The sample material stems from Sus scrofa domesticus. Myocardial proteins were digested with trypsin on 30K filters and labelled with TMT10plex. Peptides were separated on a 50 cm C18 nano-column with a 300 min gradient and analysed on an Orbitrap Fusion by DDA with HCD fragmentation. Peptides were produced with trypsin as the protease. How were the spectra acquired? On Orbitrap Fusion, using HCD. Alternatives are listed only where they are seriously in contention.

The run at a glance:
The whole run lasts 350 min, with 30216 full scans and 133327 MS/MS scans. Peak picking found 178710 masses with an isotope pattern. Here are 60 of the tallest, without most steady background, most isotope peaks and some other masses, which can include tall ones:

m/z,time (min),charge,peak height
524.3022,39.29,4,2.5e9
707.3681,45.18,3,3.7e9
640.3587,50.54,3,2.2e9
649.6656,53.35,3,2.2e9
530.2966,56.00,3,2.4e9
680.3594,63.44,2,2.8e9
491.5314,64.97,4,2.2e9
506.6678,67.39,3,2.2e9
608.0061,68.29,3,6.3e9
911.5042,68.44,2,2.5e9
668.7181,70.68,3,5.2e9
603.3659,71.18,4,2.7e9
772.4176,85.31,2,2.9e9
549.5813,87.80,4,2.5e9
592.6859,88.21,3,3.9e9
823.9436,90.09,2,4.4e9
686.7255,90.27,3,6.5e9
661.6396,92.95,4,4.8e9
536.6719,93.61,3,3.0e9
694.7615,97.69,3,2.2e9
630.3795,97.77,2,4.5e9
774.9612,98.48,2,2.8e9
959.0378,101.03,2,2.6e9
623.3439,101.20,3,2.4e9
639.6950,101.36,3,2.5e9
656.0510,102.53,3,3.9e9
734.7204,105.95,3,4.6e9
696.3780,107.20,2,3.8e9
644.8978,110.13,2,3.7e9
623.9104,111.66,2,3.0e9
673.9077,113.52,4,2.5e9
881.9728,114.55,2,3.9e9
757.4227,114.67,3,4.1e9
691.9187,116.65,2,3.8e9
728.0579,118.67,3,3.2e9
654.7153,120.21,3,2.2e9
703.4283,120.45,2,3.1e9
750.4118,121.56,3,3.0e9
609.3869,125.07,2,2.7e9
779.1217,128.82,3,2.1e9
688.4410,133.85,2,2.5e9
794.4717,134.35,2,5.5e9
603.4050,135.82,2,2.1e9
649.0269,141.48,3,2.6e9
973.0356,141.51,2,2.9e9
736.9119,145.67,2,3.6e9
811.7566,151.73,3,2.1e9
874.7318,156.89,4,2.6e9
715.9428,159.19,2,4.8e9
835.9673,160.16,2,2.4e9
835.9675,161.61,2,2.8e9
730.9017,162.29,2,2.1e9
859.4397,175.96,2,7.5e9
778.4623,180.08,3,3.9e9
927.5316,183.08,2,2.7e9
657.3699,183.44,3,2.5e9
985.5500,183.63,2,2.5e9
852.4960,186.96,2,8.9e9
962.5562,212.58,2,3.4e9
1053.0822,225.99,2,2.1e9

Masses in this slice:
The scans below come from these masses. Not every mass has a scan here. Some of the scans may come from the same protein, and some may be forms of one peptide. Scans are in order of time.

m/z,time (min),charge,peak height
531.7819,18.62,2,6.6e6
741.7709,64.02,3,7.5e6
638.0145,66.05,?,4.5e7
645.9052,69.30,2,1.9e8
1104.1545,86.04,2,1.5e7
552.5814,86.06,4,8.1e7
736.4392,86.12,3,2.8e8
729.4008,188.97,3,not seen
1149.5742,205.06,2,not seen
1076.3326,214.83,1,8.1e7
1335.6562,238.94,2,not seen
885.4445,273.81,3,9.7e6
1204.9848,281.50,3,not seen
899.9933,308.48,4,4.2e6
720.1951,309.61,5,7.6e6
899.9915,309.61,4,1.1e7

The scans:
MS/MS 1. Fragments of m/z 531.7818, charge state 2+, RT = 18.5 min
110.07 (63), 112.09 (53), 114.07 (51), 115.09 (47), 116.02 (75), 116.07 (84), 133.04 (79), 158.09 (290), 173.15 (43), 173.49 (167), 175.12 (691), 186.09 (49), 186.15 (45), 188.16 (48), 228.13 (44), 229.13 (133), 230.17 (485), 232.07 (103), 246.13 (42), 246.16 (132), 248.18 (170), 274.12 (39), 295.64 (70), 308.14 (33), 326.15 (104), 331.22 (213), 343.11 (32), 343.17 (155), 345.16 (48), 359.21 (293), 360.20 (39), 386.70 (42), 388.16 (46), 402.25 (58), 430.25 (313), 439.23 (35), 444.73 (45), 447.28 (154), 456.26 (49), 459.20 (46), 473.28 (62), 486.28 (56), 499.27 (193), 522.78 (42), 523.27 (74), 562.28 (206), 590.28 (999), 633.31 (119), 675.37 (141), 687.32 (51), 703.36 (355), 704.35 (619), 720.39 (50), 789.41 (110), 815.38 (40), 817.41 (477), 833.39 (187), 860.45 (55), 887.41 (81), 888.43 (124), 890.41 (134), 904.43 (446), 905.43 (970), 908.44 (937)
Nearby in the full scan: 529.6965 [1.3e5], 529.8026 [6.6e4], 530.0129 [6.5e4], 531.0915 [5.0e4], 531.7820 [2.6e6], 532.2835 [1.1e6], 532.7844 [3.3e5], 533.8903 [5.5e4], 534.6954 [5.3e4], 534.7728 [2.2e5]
Likeliest peptide: [TMT6plex]-EAC[Carbamidomethyl]LNAR
Posterior probability: 99%
Protein: Sarcoplasmic/endoplasmic reticulum calcium ATPase 2 (ATP2A2, P11607)
Matched peaks:
y(1) 175.12
y(2) 246.16
y(3) 360.20
y(4) 473.28
y(5) 633.31
y(6) 704.35
b(1) 359.21
b(2) 430.25
b(3) 590.28
b(4) 703.36
b(5) 817.41
y(1)-17 158.09
y(2)-17 229.13
y(3)-17 343.17
y(4)-17 456.26
y(6)-17 687.32
a(1) 331.22
a(2) 402.25
a(3) 562.28
a(4) 675.37
a(5) 789.41
prec-18^2 522.78
prec-17^2 523.27
int(NA) 186.09
int(LN) 228.13
int(AC[Carbamidomethyl]) 232.07
int(C[Carbamidomethyl]L-28) 246.13
int(C[Carbamidomethyl]L) 274.12
int(AC[Carbamidomethyl]L) 345.16
int(C[Carbamidomethyl]LN) 388.16
int(AC[Carbamidomethyl]LN) 459.20
R-17 immonium 112.09
C(cam) immonium 133.04
cleaved tag 230.17

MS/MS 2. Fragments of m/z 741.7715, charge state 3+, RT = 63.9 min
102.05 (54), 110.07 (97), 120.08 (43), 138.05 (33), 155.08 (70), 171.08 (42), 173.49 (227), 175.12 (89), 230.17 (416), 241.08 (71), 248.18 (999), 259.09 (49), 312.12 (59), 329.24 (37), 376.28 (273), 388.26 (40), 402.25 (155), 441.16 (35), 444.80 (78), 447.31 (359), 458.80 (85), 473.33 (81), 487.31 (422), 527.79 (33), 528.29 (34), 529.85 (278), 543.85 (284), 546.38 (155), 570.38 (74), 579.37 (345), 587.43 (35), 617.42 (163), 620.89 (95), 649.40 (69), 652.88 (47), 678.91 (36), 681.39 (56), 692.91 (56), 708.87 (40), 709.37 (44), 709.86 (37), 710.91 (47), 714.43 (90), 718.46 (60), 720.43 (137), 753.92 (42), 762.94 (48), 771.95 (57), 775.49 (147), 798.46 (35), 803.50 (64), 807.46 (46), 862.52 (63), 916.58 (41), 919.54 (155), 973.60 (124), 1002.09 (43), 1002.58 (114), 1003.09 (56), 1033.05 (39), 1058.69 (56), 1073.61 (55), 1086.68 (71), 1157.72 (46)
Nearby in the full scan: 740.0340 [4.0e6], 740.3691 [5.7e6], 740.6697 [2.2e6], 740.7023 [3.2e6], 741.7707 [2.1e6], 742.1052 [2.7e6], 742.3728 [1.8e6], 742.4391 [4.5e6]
Likeliest peptide: [TMT6plex]-K[TMT6plex]SEIGIAM[Oxidation]GSGTAVAK[TMT6plex]
Posterior probability: 99%
Protein: Sarcoplasmic/endoplasmic reticulum calcium ATPase 2 (ATP2A2, P11607)
Matched peaks:
y(1) 376.28
y(2) 447.31
y(3) 546.38
y(4) 617.42
y(5) 718.46
y(6) 775.49
y(7) 862.52
y(8) 919.54
y(13)^2 710.91
b(1) 587.43
b(3) 803.50
b(3)^2 402.25
b(4) 916.58
b(4)^2 458.80
b(5) 973.60
b(5)^2 487.31
b(6) 1086.68
b(6)^2 543.85
b(7) 1157.72
b(7)^2 579.37
b(8)^2 652.88
b(9)^2 681.39
y(9)-64 1002.58
y(10)-64 1073.61
a(6) 1058.69
prec-64^3 720.43
E immonium 102.05
cleaved tag 230.17

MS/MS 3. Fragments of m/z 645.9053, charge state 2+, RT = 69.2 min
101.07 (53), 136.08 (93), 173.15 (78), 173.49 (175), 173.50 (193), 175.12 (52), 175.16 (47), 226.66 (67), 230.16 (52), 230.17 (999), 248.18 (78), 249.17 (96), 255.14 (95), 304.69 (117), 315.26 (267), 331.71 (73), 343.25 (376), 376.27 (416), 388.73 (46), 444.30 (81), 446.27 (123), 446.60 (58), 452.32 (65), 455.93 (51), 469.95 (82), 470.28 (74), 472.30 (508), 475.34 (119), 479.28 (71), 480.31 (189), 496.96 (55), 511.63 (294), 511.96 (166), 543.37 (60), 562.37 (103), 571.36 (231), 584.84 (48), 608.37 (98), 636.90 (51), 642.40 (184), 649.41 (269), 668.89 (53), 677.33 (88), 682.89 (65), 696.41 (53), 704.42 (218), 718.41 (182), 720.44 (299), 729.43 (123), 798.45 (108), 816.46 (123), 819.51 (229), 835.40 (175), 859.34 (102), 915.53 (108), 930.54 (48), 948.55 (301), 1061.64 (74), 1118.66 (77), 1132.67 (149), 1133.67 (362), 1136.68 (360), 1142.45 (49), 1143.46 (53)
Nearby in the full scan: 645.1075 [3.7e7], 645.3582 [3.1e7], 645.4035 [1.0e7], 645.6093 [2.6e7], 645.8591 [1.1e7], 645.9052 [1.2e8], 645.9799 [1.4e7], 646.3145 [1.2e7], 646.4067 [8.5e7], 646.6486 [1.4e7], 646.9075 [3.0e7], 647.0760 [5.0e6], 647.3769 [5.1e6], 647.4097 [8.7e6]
Likeliest peptide: [TMT6plex]-IEVASSVK[TMT6plex]
Posterior probability: 99%
Protein: Sarcoplasmic/endoplasmic reticulum calcium ATPase 2 (ATP2A2, P11607)
Matched peaks:
y(1) 376.27
y(2) 475.34
y(3) 562.37
y(4) 649.41
y(5) 720.44
y(6) 819.51
y(7) 948.55
b(1) 343.25
b(2) 472.30
b(3) 571.36
b(4) 642.40
b(5) 729.43
b(6) 816.46
b(7) 915.53
y(7)-18 930.54
b(6)-18 798.45
a(1) 315.26
a(2) 444.30
a(3) 543.37
prec-18^2 636.90
cleaved tag 230.17

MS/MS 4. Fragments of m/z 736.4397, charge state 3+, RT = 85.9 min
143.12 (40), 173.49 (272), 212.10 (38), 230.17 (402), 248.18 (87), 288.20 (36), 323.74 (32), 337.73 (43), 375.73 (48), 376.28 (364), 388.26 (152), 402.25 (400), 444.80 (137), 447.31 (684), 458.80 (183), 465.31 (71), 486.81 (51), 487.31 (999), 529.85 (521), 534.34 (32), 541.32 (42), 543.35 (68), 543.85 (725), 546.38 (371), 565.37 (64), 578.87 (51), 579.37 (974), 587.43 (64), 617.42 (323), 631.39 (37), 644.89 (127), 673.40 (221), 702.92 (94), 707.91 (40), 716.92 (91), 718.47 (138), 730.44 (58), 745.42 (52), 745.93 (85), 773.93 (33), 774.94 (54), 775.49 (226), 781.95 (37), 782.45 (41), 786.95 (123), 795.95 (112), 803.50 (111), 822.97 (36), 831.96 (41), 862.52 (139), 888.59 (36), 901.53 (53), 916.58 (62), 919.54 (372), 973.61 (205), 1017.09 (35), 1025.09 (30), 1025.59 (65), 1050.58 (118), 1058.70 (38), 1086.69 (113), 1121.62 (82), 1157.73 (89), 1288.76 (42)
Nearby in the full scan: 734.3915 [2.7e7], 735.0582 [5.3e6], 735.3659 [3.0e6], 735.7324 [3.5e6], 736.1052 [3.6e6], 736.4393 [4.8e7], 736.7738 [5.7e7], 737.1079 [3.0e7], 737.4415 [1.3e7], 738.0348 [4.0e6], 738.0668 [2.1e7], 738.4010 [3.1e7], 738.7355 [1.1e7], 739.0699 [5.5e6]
Against scan 2, the neutral mass is about 16.00 Da lighter. Recurring here: scan 2's y(1), y(2), y(3), y(4), y(5), y(6), y(7) and y(8). Shifted by that mass, divided by the ion's charge: that scan's b(8)^2 to 644.89, b(9)^2 to 673.40.
Likeliest peptide: [TMT6plex]-K[TMT6plex]SEIGIAMGSGTAVAK[TMT6plex]
Posterior probability: 99%
Protein: Sarcoplasmic/endoplasmic reticulum calcium ATPase 2 (ATP2A2, P11607)
Matched peaks:
y(1) 376.28
y(2) 447.31
y(3) 546.38
y(4) 617.42
y(5) 718.47
y(6) 775.49
y(7) 862.52
y(8) 919.54
y(9) 1050.58
y(10) 1121.62
b(1) 587.43
b(2)^2 337.73
b(3) 803.50
b(3)^2 402.25
b(4) 916.58
b(4)^2 458.80
b(5) 973.61
b(5)^2 487.31
b(6) 1086.69
b(6)^2 543.85
b(7) 1157.73
b(7)^2 579.37
b(8) 1288.76
b(8)^2 644.89
b(9)^2 673.40
b(10)^2 716.92
b(11)^2 745.42
b(12)^2 795.95
y(8)-18 901.53
b(10)-18^2 707.91
b(12)-18^2 786.95
a(4) 888.59
a(6) 1058.70
prec-18^3 730.44
cleaved tag 230.17
b(11)^2 isotope 745.93

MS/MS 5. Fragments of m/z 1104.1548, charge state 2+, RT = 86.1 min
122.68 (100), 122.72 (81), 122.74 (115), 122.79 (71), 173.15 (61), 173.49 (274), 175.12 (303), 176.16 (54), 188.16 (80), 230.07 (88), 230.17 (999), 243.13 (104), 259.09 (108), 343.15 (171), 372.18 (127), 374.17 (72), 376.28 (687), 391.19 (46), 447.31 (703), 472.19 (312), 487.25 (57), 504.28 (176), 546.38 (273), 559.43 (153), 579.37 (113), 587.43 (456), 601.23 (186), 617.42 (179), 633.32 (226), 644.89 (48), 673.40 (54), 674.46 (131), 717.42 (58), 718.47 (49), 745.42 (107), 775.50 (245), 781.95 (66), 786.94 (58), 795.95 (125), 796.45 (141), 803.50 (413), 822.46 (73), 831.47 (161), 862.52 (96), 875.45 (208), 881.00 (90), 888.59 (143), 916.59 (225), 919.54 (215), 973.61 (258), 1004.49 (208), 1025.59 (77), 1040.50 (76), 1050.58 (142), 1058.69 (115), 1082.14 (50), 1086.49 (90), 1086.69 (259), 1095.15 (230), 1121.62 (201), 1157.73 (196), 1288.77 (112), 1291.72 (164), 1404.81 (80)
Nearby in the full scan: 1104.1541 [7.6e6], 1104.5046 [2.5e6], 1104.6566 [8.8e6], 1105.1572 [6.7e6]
The same neutral mass as scan 4, in a different charge state and at about the same time. Recurring here: scan 4's y(2), y(3), y(4), y(5), y(7), y(8), y(9) and y(10).
Likeliest peptide: [TMT6plex]-K[TMT6plex]SEIGIAMGSGTAVAK[TMT6plex]
Posterior probability: 99%
Protein: Sarcoplasmic/endoplasmic reticulum calcium ATPase 2 (ATP2A2, P11607)
Matched peaks:
y(1) 376.28
y(2) 447.31
y(3) 546.38
y(4) 617.42
y(5) 718.47
y(7) 862.52
y(8) 919.54
y(9) 1050.58
y(10) 1121.62
y(12) 1291.72
y(13) 1404.81
b(1) 587.43
b(2) 674.46
b(3) 803.50
b(4) 916.59
b(5) 973.61
b(6) 1086.69
b(7) 1157.73
b(8) 1288.77
b(8)^2 644.89
b(9)^2 673.40
b(11)^2 745.42
b(12)^2 795.95
b(13)^2 831.47
b(14)^2 881.00
b(12)-18^2 786.94
b(13)-18^2 822.46
a(1) 559.43
a(4) 888.59
a(6) 1058.69
prec-18^2 1095.15
int(EI) 243.13
cleaved tag 230.17
b(12)^2 isotope 796.45

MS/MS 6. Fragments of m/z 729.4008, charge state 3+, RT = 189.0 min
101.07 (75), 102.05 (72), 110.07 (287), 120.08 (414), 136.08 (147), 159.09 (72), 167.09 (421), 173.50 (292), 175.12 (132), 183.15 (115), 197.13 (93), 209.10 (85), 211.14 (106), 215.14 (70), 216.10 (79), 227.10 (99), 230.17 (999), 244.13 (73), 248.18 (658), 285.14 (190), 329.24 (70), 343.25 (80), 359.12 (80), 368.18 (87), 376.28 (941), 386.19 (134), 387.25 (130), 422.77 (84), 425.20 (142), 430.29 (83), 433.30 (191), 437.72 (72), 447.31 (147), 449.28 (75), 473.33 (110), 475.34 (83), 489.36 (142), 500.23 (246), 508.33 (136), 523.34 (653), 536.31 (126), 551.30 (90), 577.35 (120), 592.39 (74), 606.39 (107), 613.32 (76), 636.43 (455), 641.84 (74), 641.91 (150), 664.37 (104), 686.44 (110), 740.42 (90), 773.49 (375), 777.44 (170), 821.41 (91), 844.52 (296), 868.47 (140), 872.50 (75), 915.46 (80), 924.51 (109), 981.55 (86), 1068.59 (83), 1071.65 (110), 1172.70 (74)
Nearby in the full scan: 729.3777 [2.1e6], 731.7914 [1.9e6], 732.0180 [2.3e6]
Likeliest peptide: [TMT6plex]-VTFYQLSH[Carbamidomethyl]FLQC[Carbamidomethyl]K[TMT6plex]
Posterior probability: 90%
Protein: Sarcoplasmic/endoplasmic reticulum calcium ATPase 2 (ATP2A2, P11607)
Matched peaks:
y(1) 376.28
y(2) 536.31
y(3) 664.37
y(4) 777.44
y(5) 924.51
b(1) 329.24
b(2) 430.29
b(3) 577.35
b(4) 740.42
b(5) 868.47
b(6) 981.55
b(7) 1068.59
Q immonium 101.07
H immonium 110.07
F immonium 120.08
Y immonium 136.08
cleaved tag 230.17

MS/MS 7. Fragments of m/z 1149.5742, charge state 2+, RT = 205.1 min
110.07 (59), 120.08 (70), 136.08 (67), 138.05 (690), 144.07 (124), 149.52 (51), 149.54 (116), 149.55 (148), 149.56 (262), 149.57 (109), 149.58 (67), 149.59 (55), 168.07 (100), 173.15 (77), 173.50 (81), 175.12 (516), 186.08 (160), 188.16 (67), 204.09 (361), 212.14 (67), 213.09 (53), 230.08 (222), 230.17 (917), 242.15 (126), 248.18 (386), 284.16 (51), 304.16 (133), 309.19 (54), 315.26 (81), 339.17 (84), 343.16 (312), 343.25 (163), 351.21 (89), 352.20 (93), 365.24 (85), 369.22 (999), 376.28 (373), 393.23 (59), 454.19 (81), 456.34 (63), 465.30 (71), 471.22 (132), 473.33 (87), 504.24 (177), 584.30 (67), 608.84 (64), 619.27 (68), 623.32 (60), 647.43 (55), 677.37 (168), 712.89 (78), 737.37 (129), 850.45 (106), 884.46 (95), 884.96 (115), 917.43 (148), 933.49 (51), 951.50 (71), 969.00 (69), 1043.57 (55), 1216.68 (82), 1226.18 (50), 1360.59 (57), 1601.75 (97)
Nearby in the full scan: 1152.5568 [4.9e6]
Likeliest peptide: [TMT6plex]-YETNLTFVGC[Carbamidomethyl]VGMLDPPR
Posterior probability: 90%
Protein: Sarcoplasmic/endoplasmic reticulum calcium ATPase 2 (ATP2A2, P11607)
Matched peaks:
y(1) 175.12
y(3) 369.22
y(8) 884.46
b(1) 393.23
b(3) 623.32
b(4) 737.37
b(5) 850.45
b(6) 951.50
y(3)-18 351.21
y(3)-17 352.20
b(6)-18 933.49
a(1) 365.24
F immonium 120.08
Y immonium 136.08
cleaved tag 230.17

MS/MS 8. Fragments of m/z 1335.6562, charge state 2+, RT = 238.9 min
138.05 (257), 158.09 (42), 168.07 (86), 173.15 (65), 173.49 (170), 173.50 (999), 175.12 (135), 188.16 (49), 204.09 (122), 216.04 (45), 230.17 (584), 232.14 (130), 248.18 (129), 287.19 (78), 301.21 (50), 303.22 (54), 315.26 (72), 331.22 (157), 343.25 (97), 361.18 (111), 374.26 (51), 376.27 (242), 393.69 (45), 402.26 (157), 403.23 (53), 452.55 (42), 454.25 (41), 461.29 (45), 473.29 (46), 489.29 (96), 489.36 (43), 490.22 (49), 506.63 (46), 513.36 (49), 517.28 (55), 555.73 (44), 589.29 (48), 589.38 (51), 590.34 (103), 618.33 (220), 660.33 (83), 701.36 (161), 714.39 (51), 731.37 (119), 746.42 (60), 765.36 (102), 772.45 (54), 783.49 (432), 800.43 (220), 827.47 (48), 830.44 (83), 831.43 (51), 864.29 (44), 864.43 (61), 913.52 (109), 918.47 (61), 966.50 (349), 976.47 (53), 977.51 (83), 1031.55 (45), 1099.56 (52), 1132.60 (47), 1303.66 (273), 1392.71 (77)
Likeliest peptide: [TMT6plex]-TASEM[Oxidation]VLADDNFSTIVAAVEEGR
Posterior probability: 99%
Protein: Sarcoplasmic/endoplasmic reticulum calcium ATPase 2 (ATP2A2, P11607)
Matched peaks:
y(1) 175.12
y(2) 232.14
y(3) 361.18
y(4) 490.22
y(5) 589.29
y(6) 660.33
y(7) 731.37
y(8) 830.44
y(13) 1392.71
b(1) 331.22
b(2) 402.26
b(3) 489.29
b(4) 618.33
b(5) 765.36
b(6) 864.43
b(7) 977.51
y(1)-17 158.09
b(5)-64 701.36
b(6)-64 800.43
b(7)-64 913.52
a(1) 303.22
a(2) 374.26
a(3) 461.29
a(4) 590.34
prec-64^2 1303.66
cleaved tag 230.17

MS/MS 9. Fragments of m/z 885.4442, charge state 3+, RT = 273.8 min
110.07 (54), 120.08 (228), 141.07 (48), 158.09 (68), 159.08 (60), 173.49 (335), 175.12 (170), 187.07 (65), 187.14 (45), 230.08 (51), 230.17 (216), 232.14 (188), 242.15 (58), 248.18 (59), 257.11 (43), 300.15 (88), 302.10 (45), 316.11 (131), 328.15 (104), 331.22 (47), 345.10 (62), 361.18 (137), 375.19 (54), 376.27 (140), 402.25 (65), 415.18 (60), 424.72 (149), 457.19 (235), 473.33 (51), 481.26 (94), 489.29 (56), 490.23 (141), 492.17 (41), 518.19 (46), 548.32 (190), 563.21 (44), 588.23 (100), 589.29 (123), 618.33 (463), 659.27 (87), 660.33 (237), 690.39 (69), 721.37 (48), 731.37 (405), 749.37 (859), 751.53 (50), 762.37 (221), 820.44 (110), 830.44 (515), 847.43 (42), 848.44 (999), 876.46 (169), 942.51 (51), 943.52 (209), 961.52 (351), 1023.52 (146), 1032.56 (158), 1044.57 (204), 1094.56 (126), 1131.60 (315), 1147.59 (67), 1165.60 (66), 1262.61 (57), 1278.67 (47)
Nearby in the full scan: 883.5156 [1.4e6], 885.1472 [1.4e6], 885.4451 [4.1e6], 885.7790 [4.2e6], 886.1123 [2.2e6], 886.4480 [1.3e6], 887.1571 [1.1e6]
Relative to scan 8, the neutral mass is about 15.99 Da lighter. Recurring here: scan 8's y(1), y(2), y(3), y(4), y(5), y(6), y(7) and y(8). Shifted by that mass: scan 8's b(5) to 749.37, b(6) to 848.44, b(7) to 961.52.
Likeliest peptide: [TMT6plex]-TASEMVLADDNFSTIVAAVEEGR
Posterior probability: 99%
Protein: Sarcoplasmic/endoplasmic reticulum calcium ATPase 2 (ATP2A2, P11607)
Matched peaks:
y(1) 175.12
y(2) 232.14
y(3) 361.18
y(4) 490.23
y(5) 589.29
y(6) 660.33
y(7) 731.37
y(8) 830.44
y(9) 943.52
y(10) 1044.57
y(11) 1131.60
y(12) 1278.67
b(1) 331.22
b(2) 402.25
b(3) 489.29
b(4) 618.33
b(5) 749.37
b(6) 848.44
b(7) 961.52
b(8) 1032.56
b(9) 1147.59
b(10) 1262.61
y(1)-17 158.09
a(5) 721.37
a(6) 820.44
int(AS-18) 141.07
int(AS) 159.08
int(AD) 187.07
int(DN) 230.08
int(VAA) 242.15
int(LAD) 300.15
int(ADD) 302.10
int(EEG) 316.11
int(DDN) 345.10
int(LADD) 415.18
int(DDNF) 492.17
F immonium 120.08
cleaved tag 230.17

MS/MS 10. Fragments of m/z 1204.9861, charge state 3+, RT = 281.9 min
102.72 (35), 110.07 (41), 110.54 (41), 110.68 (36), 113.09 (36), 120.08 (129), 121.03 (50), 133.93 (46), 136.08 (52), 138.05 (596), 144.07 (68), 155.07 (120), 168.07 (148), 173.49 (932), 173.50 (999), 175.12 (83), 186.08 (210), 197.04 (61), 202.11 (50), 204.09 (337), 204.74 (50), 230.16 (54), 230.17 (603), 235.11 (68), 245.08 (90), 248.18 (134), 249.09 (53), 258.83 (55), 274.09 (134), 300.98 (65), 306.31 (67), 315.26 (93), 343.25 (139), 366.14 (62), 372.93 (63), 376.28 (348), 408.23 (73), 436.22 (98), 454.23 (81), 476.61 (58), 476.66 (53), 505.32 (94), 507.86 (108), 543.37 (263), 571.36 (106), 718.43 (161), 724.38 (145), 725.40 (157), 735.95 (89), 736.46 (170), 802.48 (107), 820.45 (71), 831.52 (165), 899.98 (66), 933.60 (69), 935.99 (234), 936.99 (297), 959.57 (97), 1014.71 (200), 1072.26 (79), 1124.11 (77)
Likeliest peptide: [TMT6plex]-IVEFLQSFDEITAM[Oxidation]TGDGVNDAPALK[TMT6plex]K[TMT6plex]
Posterior probability: 90%
Protein: Sarcoplasmic/endoplasmic reticulum calcium ATPase 2 (ATP2A2, P11607)
Matched peaks:
y(1) 376.28
y(5) 1014.71
y(5)^2 507.86
y(6)^2 543.37
y(10)^2 735.95
b(1) 343.25
b(3) 571.36
b(4) 718.43
b(5) 831.52
b(6) 959.57
a(1) 315.26
F immonium 120.08
cleaved tag 230.17

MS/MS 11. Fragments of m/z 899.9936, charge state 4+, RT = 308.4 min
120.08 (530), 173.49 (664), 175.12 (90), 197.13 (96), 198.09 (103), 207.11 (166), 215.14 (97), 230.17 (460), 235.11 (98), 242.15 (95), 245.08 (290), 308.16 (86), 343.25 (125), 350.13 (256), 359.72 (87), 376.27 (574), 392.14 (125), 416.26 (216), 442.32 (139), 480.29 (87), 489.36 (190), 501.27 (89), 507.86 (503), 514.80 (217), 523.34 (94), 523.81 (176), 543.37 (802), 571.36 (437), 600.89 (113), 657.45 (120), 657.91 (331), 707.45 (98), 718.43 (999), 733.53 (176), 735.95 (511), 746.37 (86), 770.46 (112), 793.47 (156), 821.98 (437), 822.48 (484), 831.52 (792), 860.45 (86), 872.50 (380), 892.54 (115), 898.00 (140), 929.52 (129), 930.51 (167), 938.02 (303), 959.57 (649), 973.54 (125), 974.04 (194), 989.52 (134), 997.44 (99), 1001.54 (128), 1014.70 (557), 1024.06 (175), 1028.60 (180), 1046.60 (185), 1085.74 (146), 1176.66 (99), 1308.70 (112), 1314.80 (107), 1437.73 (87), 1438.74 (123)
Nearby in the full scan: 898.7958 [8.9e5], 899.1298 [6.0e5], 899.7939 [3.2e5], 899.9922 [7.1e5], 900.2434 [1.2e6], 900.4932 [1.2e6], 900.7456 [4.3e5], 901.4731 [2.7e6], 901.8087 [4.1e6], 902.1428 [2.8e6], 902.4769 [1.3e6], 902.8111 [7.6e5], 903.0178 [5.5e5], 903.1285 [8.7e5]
Against scan 10, the neutral mass is about 15.99 Da lighter. Recurring here: scan 10's b(4), b(5), b(6), y(1), y(5), y(5)^2, y(6)^2 and y(10)^2.
Likeliest peptide: [TMT6plex]-IVEFLQSFDEITAMTGDGVNDAPALK[TMT6plex]K[TMT6plex]
Posterior probability: 99%
Protein: Sarcoplasmic/endoplasmic reticulum calcium ATPase 2 (ATP2A2, P11607)
Matched peaks:
y(1) 376.27
y(2) 733.53
y(5) 1014.70
y(5)^2 507.86
y(6) 1085.74
y(6)^2 543.37
y(7)^2 600.89
y(8) 1314.80
y(8)^2 657.91
y(9)^2 707.45
y(10)^2 735.95
y(11)^2 793.47
y(12)^2 821.98
y(13)^2 872.50
y(14)^2 938.02
y(15)^2 973.54
y(16)^2 1024.06
b(1) 343.25
b(2) 442.32
b(3) 571.36
b(4) 718.43
b(5) 831.52
b(6) 959.57
b(7) 1046.60
b(9) 1308.70
b(10) 1437.73
y(14)-17^2 929.52
b(7)-18 1028.60
int(IT-18) 197.13
int(SF-28) 207.11
int(IT) 215.14
int(SF) 235.11
int(LQ) 242.15
int(DE) 245.08
int(SFD) 350.13
int(FDE) 392.14
F immonium 120.08
cleaved tag 230.17
y(12)^2 isotope 822.48
y(15)^2 isotope 974.04
b(10) isotope 1438.74

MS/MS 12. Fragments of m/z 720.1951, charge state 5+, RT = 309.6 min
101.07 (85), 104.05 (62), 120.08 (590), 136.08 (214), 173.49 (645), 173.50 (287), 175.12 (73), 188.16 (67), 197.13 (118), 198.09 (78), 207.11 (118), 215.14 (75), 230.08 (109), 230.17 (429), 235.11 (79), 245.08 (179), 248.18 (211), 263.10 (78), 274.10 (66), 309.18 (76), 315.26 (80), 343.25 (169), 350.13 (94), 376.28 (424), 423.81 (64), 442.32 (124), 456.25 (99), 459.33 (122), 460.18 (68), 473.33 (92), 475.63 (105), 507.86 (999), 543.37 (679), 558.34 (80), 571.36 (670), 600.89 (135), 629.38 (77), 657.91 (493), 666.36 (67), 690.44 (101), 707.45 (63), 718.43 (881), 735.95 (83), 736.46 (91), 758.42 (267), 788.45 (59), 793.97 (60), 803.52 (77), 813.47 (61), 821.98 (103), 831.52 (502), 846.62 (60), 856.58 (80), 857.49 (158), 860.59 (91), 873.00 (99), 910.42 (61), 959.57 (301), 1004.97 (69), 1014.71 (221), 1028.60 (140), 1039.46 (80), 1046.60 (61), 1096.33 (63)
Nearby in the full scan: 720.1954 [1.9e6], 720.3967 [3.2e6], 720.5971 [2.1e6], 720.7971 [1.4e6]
The same neutral mass as scan 11, in a different charge state. Recurring here: that scan's y(5), y(5)^2, y(6)^2, y(7)^2, y(8)^2, y(9)^2, y(10)^2 and y(12)^2.
Likeliest peptide: [TMT6plex]-IVEFLQSFDEITAMTGDGVNDAPALK[TMT6plex]K[TMT6plex]
Posterior probability: 99%
Protein: Sarcoplasmic/endoplasmic reticulum calcium ATPase 2 (ATP2A2, P11607)
Matched peaks:
y(1) 376.28
y(3) 846.62
y(3)^2 423.81
y(4)^2 459.33
y(5) 1014.71
y(5)^2 507.86
y(6)^2 543.37
y(7)^2 600.89
y(8)^2 657.91
y(9)^2 707.45
y(10)^2 735.95
y(12)^2 821.98
b(1) 343.25
b(2) 442.32
b(3) 571.36
b(4) 718.43
b(5) 831.52
b(6) 959.57
b(7) 1046.60
y(12)-17^2 813.47
b(7)-18 1028.60
a(1) 315.26
a(4) 690.44
a(5) 803.52
int(IT-18) 197.13
int(SF-28) 207.11
int(IT) 215.14
int(ND) 230.08
int(SF) 235.11
int(DE) 245.08
int(FD) 263.10
int(TGD) 274.10
int(SFD) 350.13
Q immonium 101.07
M immonium 104.05
F immonium 120.08
cleaved tag 230.17
y(10)^2 isotope 736.46

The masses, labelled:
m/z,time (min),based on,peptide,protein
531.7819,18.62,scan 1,[TMT6plex]-EAC[Carbamidomethyl]LNAR,ATP2A2
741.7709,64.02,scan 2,[TMT6plex]-K[TMT6plex]SEIGIAM[Oxidation]GSGTAVAK[TMT6plex],ATP2A2
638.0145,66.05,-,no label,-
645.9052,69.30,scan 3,[TMT6plex]-IEVASSVK[TMT6plex],ATP2A2
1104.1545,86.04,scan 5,[TMT6plex]-K[TMT6plex]SEIGIAMGSGTAVAK[TMT6plex],ATP2A2
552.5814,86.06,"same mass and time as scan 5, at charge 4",[TMT6plex]-K[TMT6plex]SEIGIAMGSGTAVAK[TMT6plex],ATP2A2
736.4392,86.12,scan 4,[TMT6plex]-K[TMT6plex]SEIGIAMGSGTAVAK[TMT6plex],ATP2A2
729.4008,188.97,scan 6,[TMT6plex]-VTFYQLSH[Carbamidomethyl]FLQC[Carbamidomethyl]K[TMT6plex],ATP2A2
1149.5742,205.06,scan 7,[TMT6plex]-YETNLTFVGC[Carbamidomethyl]VGMLDPPR,ATP2A2
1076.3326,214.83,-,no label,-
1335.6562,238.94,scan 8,[TMT6plex]-TASEM[Oxidation]VLADDNFSTIVAAVEEGR,ATP2A2
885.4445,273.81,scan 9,[TMT6plex]-TASEMVLADDNFSTIVAAVEEGR,ATP2A2
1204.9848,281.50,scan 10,[TMT6plex]-IVEFLQSFDEITAM[Oxidation]TGDGVNDAPALK[TMT6plex]K[TMT6plex],ATP2A2
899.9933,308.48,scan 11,[TMT6plex]-IVEFLQSFDEITAMTGDGVNDAPALK[TMT6plex]K[TMT6plex],ATP2A2
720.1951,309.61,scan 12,[TMT6plex]-IVEFLQSFDEITAMTGDGVNDAPALK[TMT6plex]K[TMT6plex],ATP2A2
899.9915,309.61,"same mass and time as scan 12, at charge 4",[TMT6plex]-IVEFLQSFDEITAMTGDGVNDAPALK[TMT6plex]K[TMT6plex],ATP2A2

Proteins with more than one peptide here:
- Scans 1, 2, 3, 4, 5, 6, 7, 8, 9, 10, 11 and 12: 7 peptides of Sarcoplasmic/endoplasmic reticulum calcium ATPase 2 (ATP2A2, P11607). These scans cover residues 586-611, 667-673, 686-750 and 864-876 of its 1042 residues.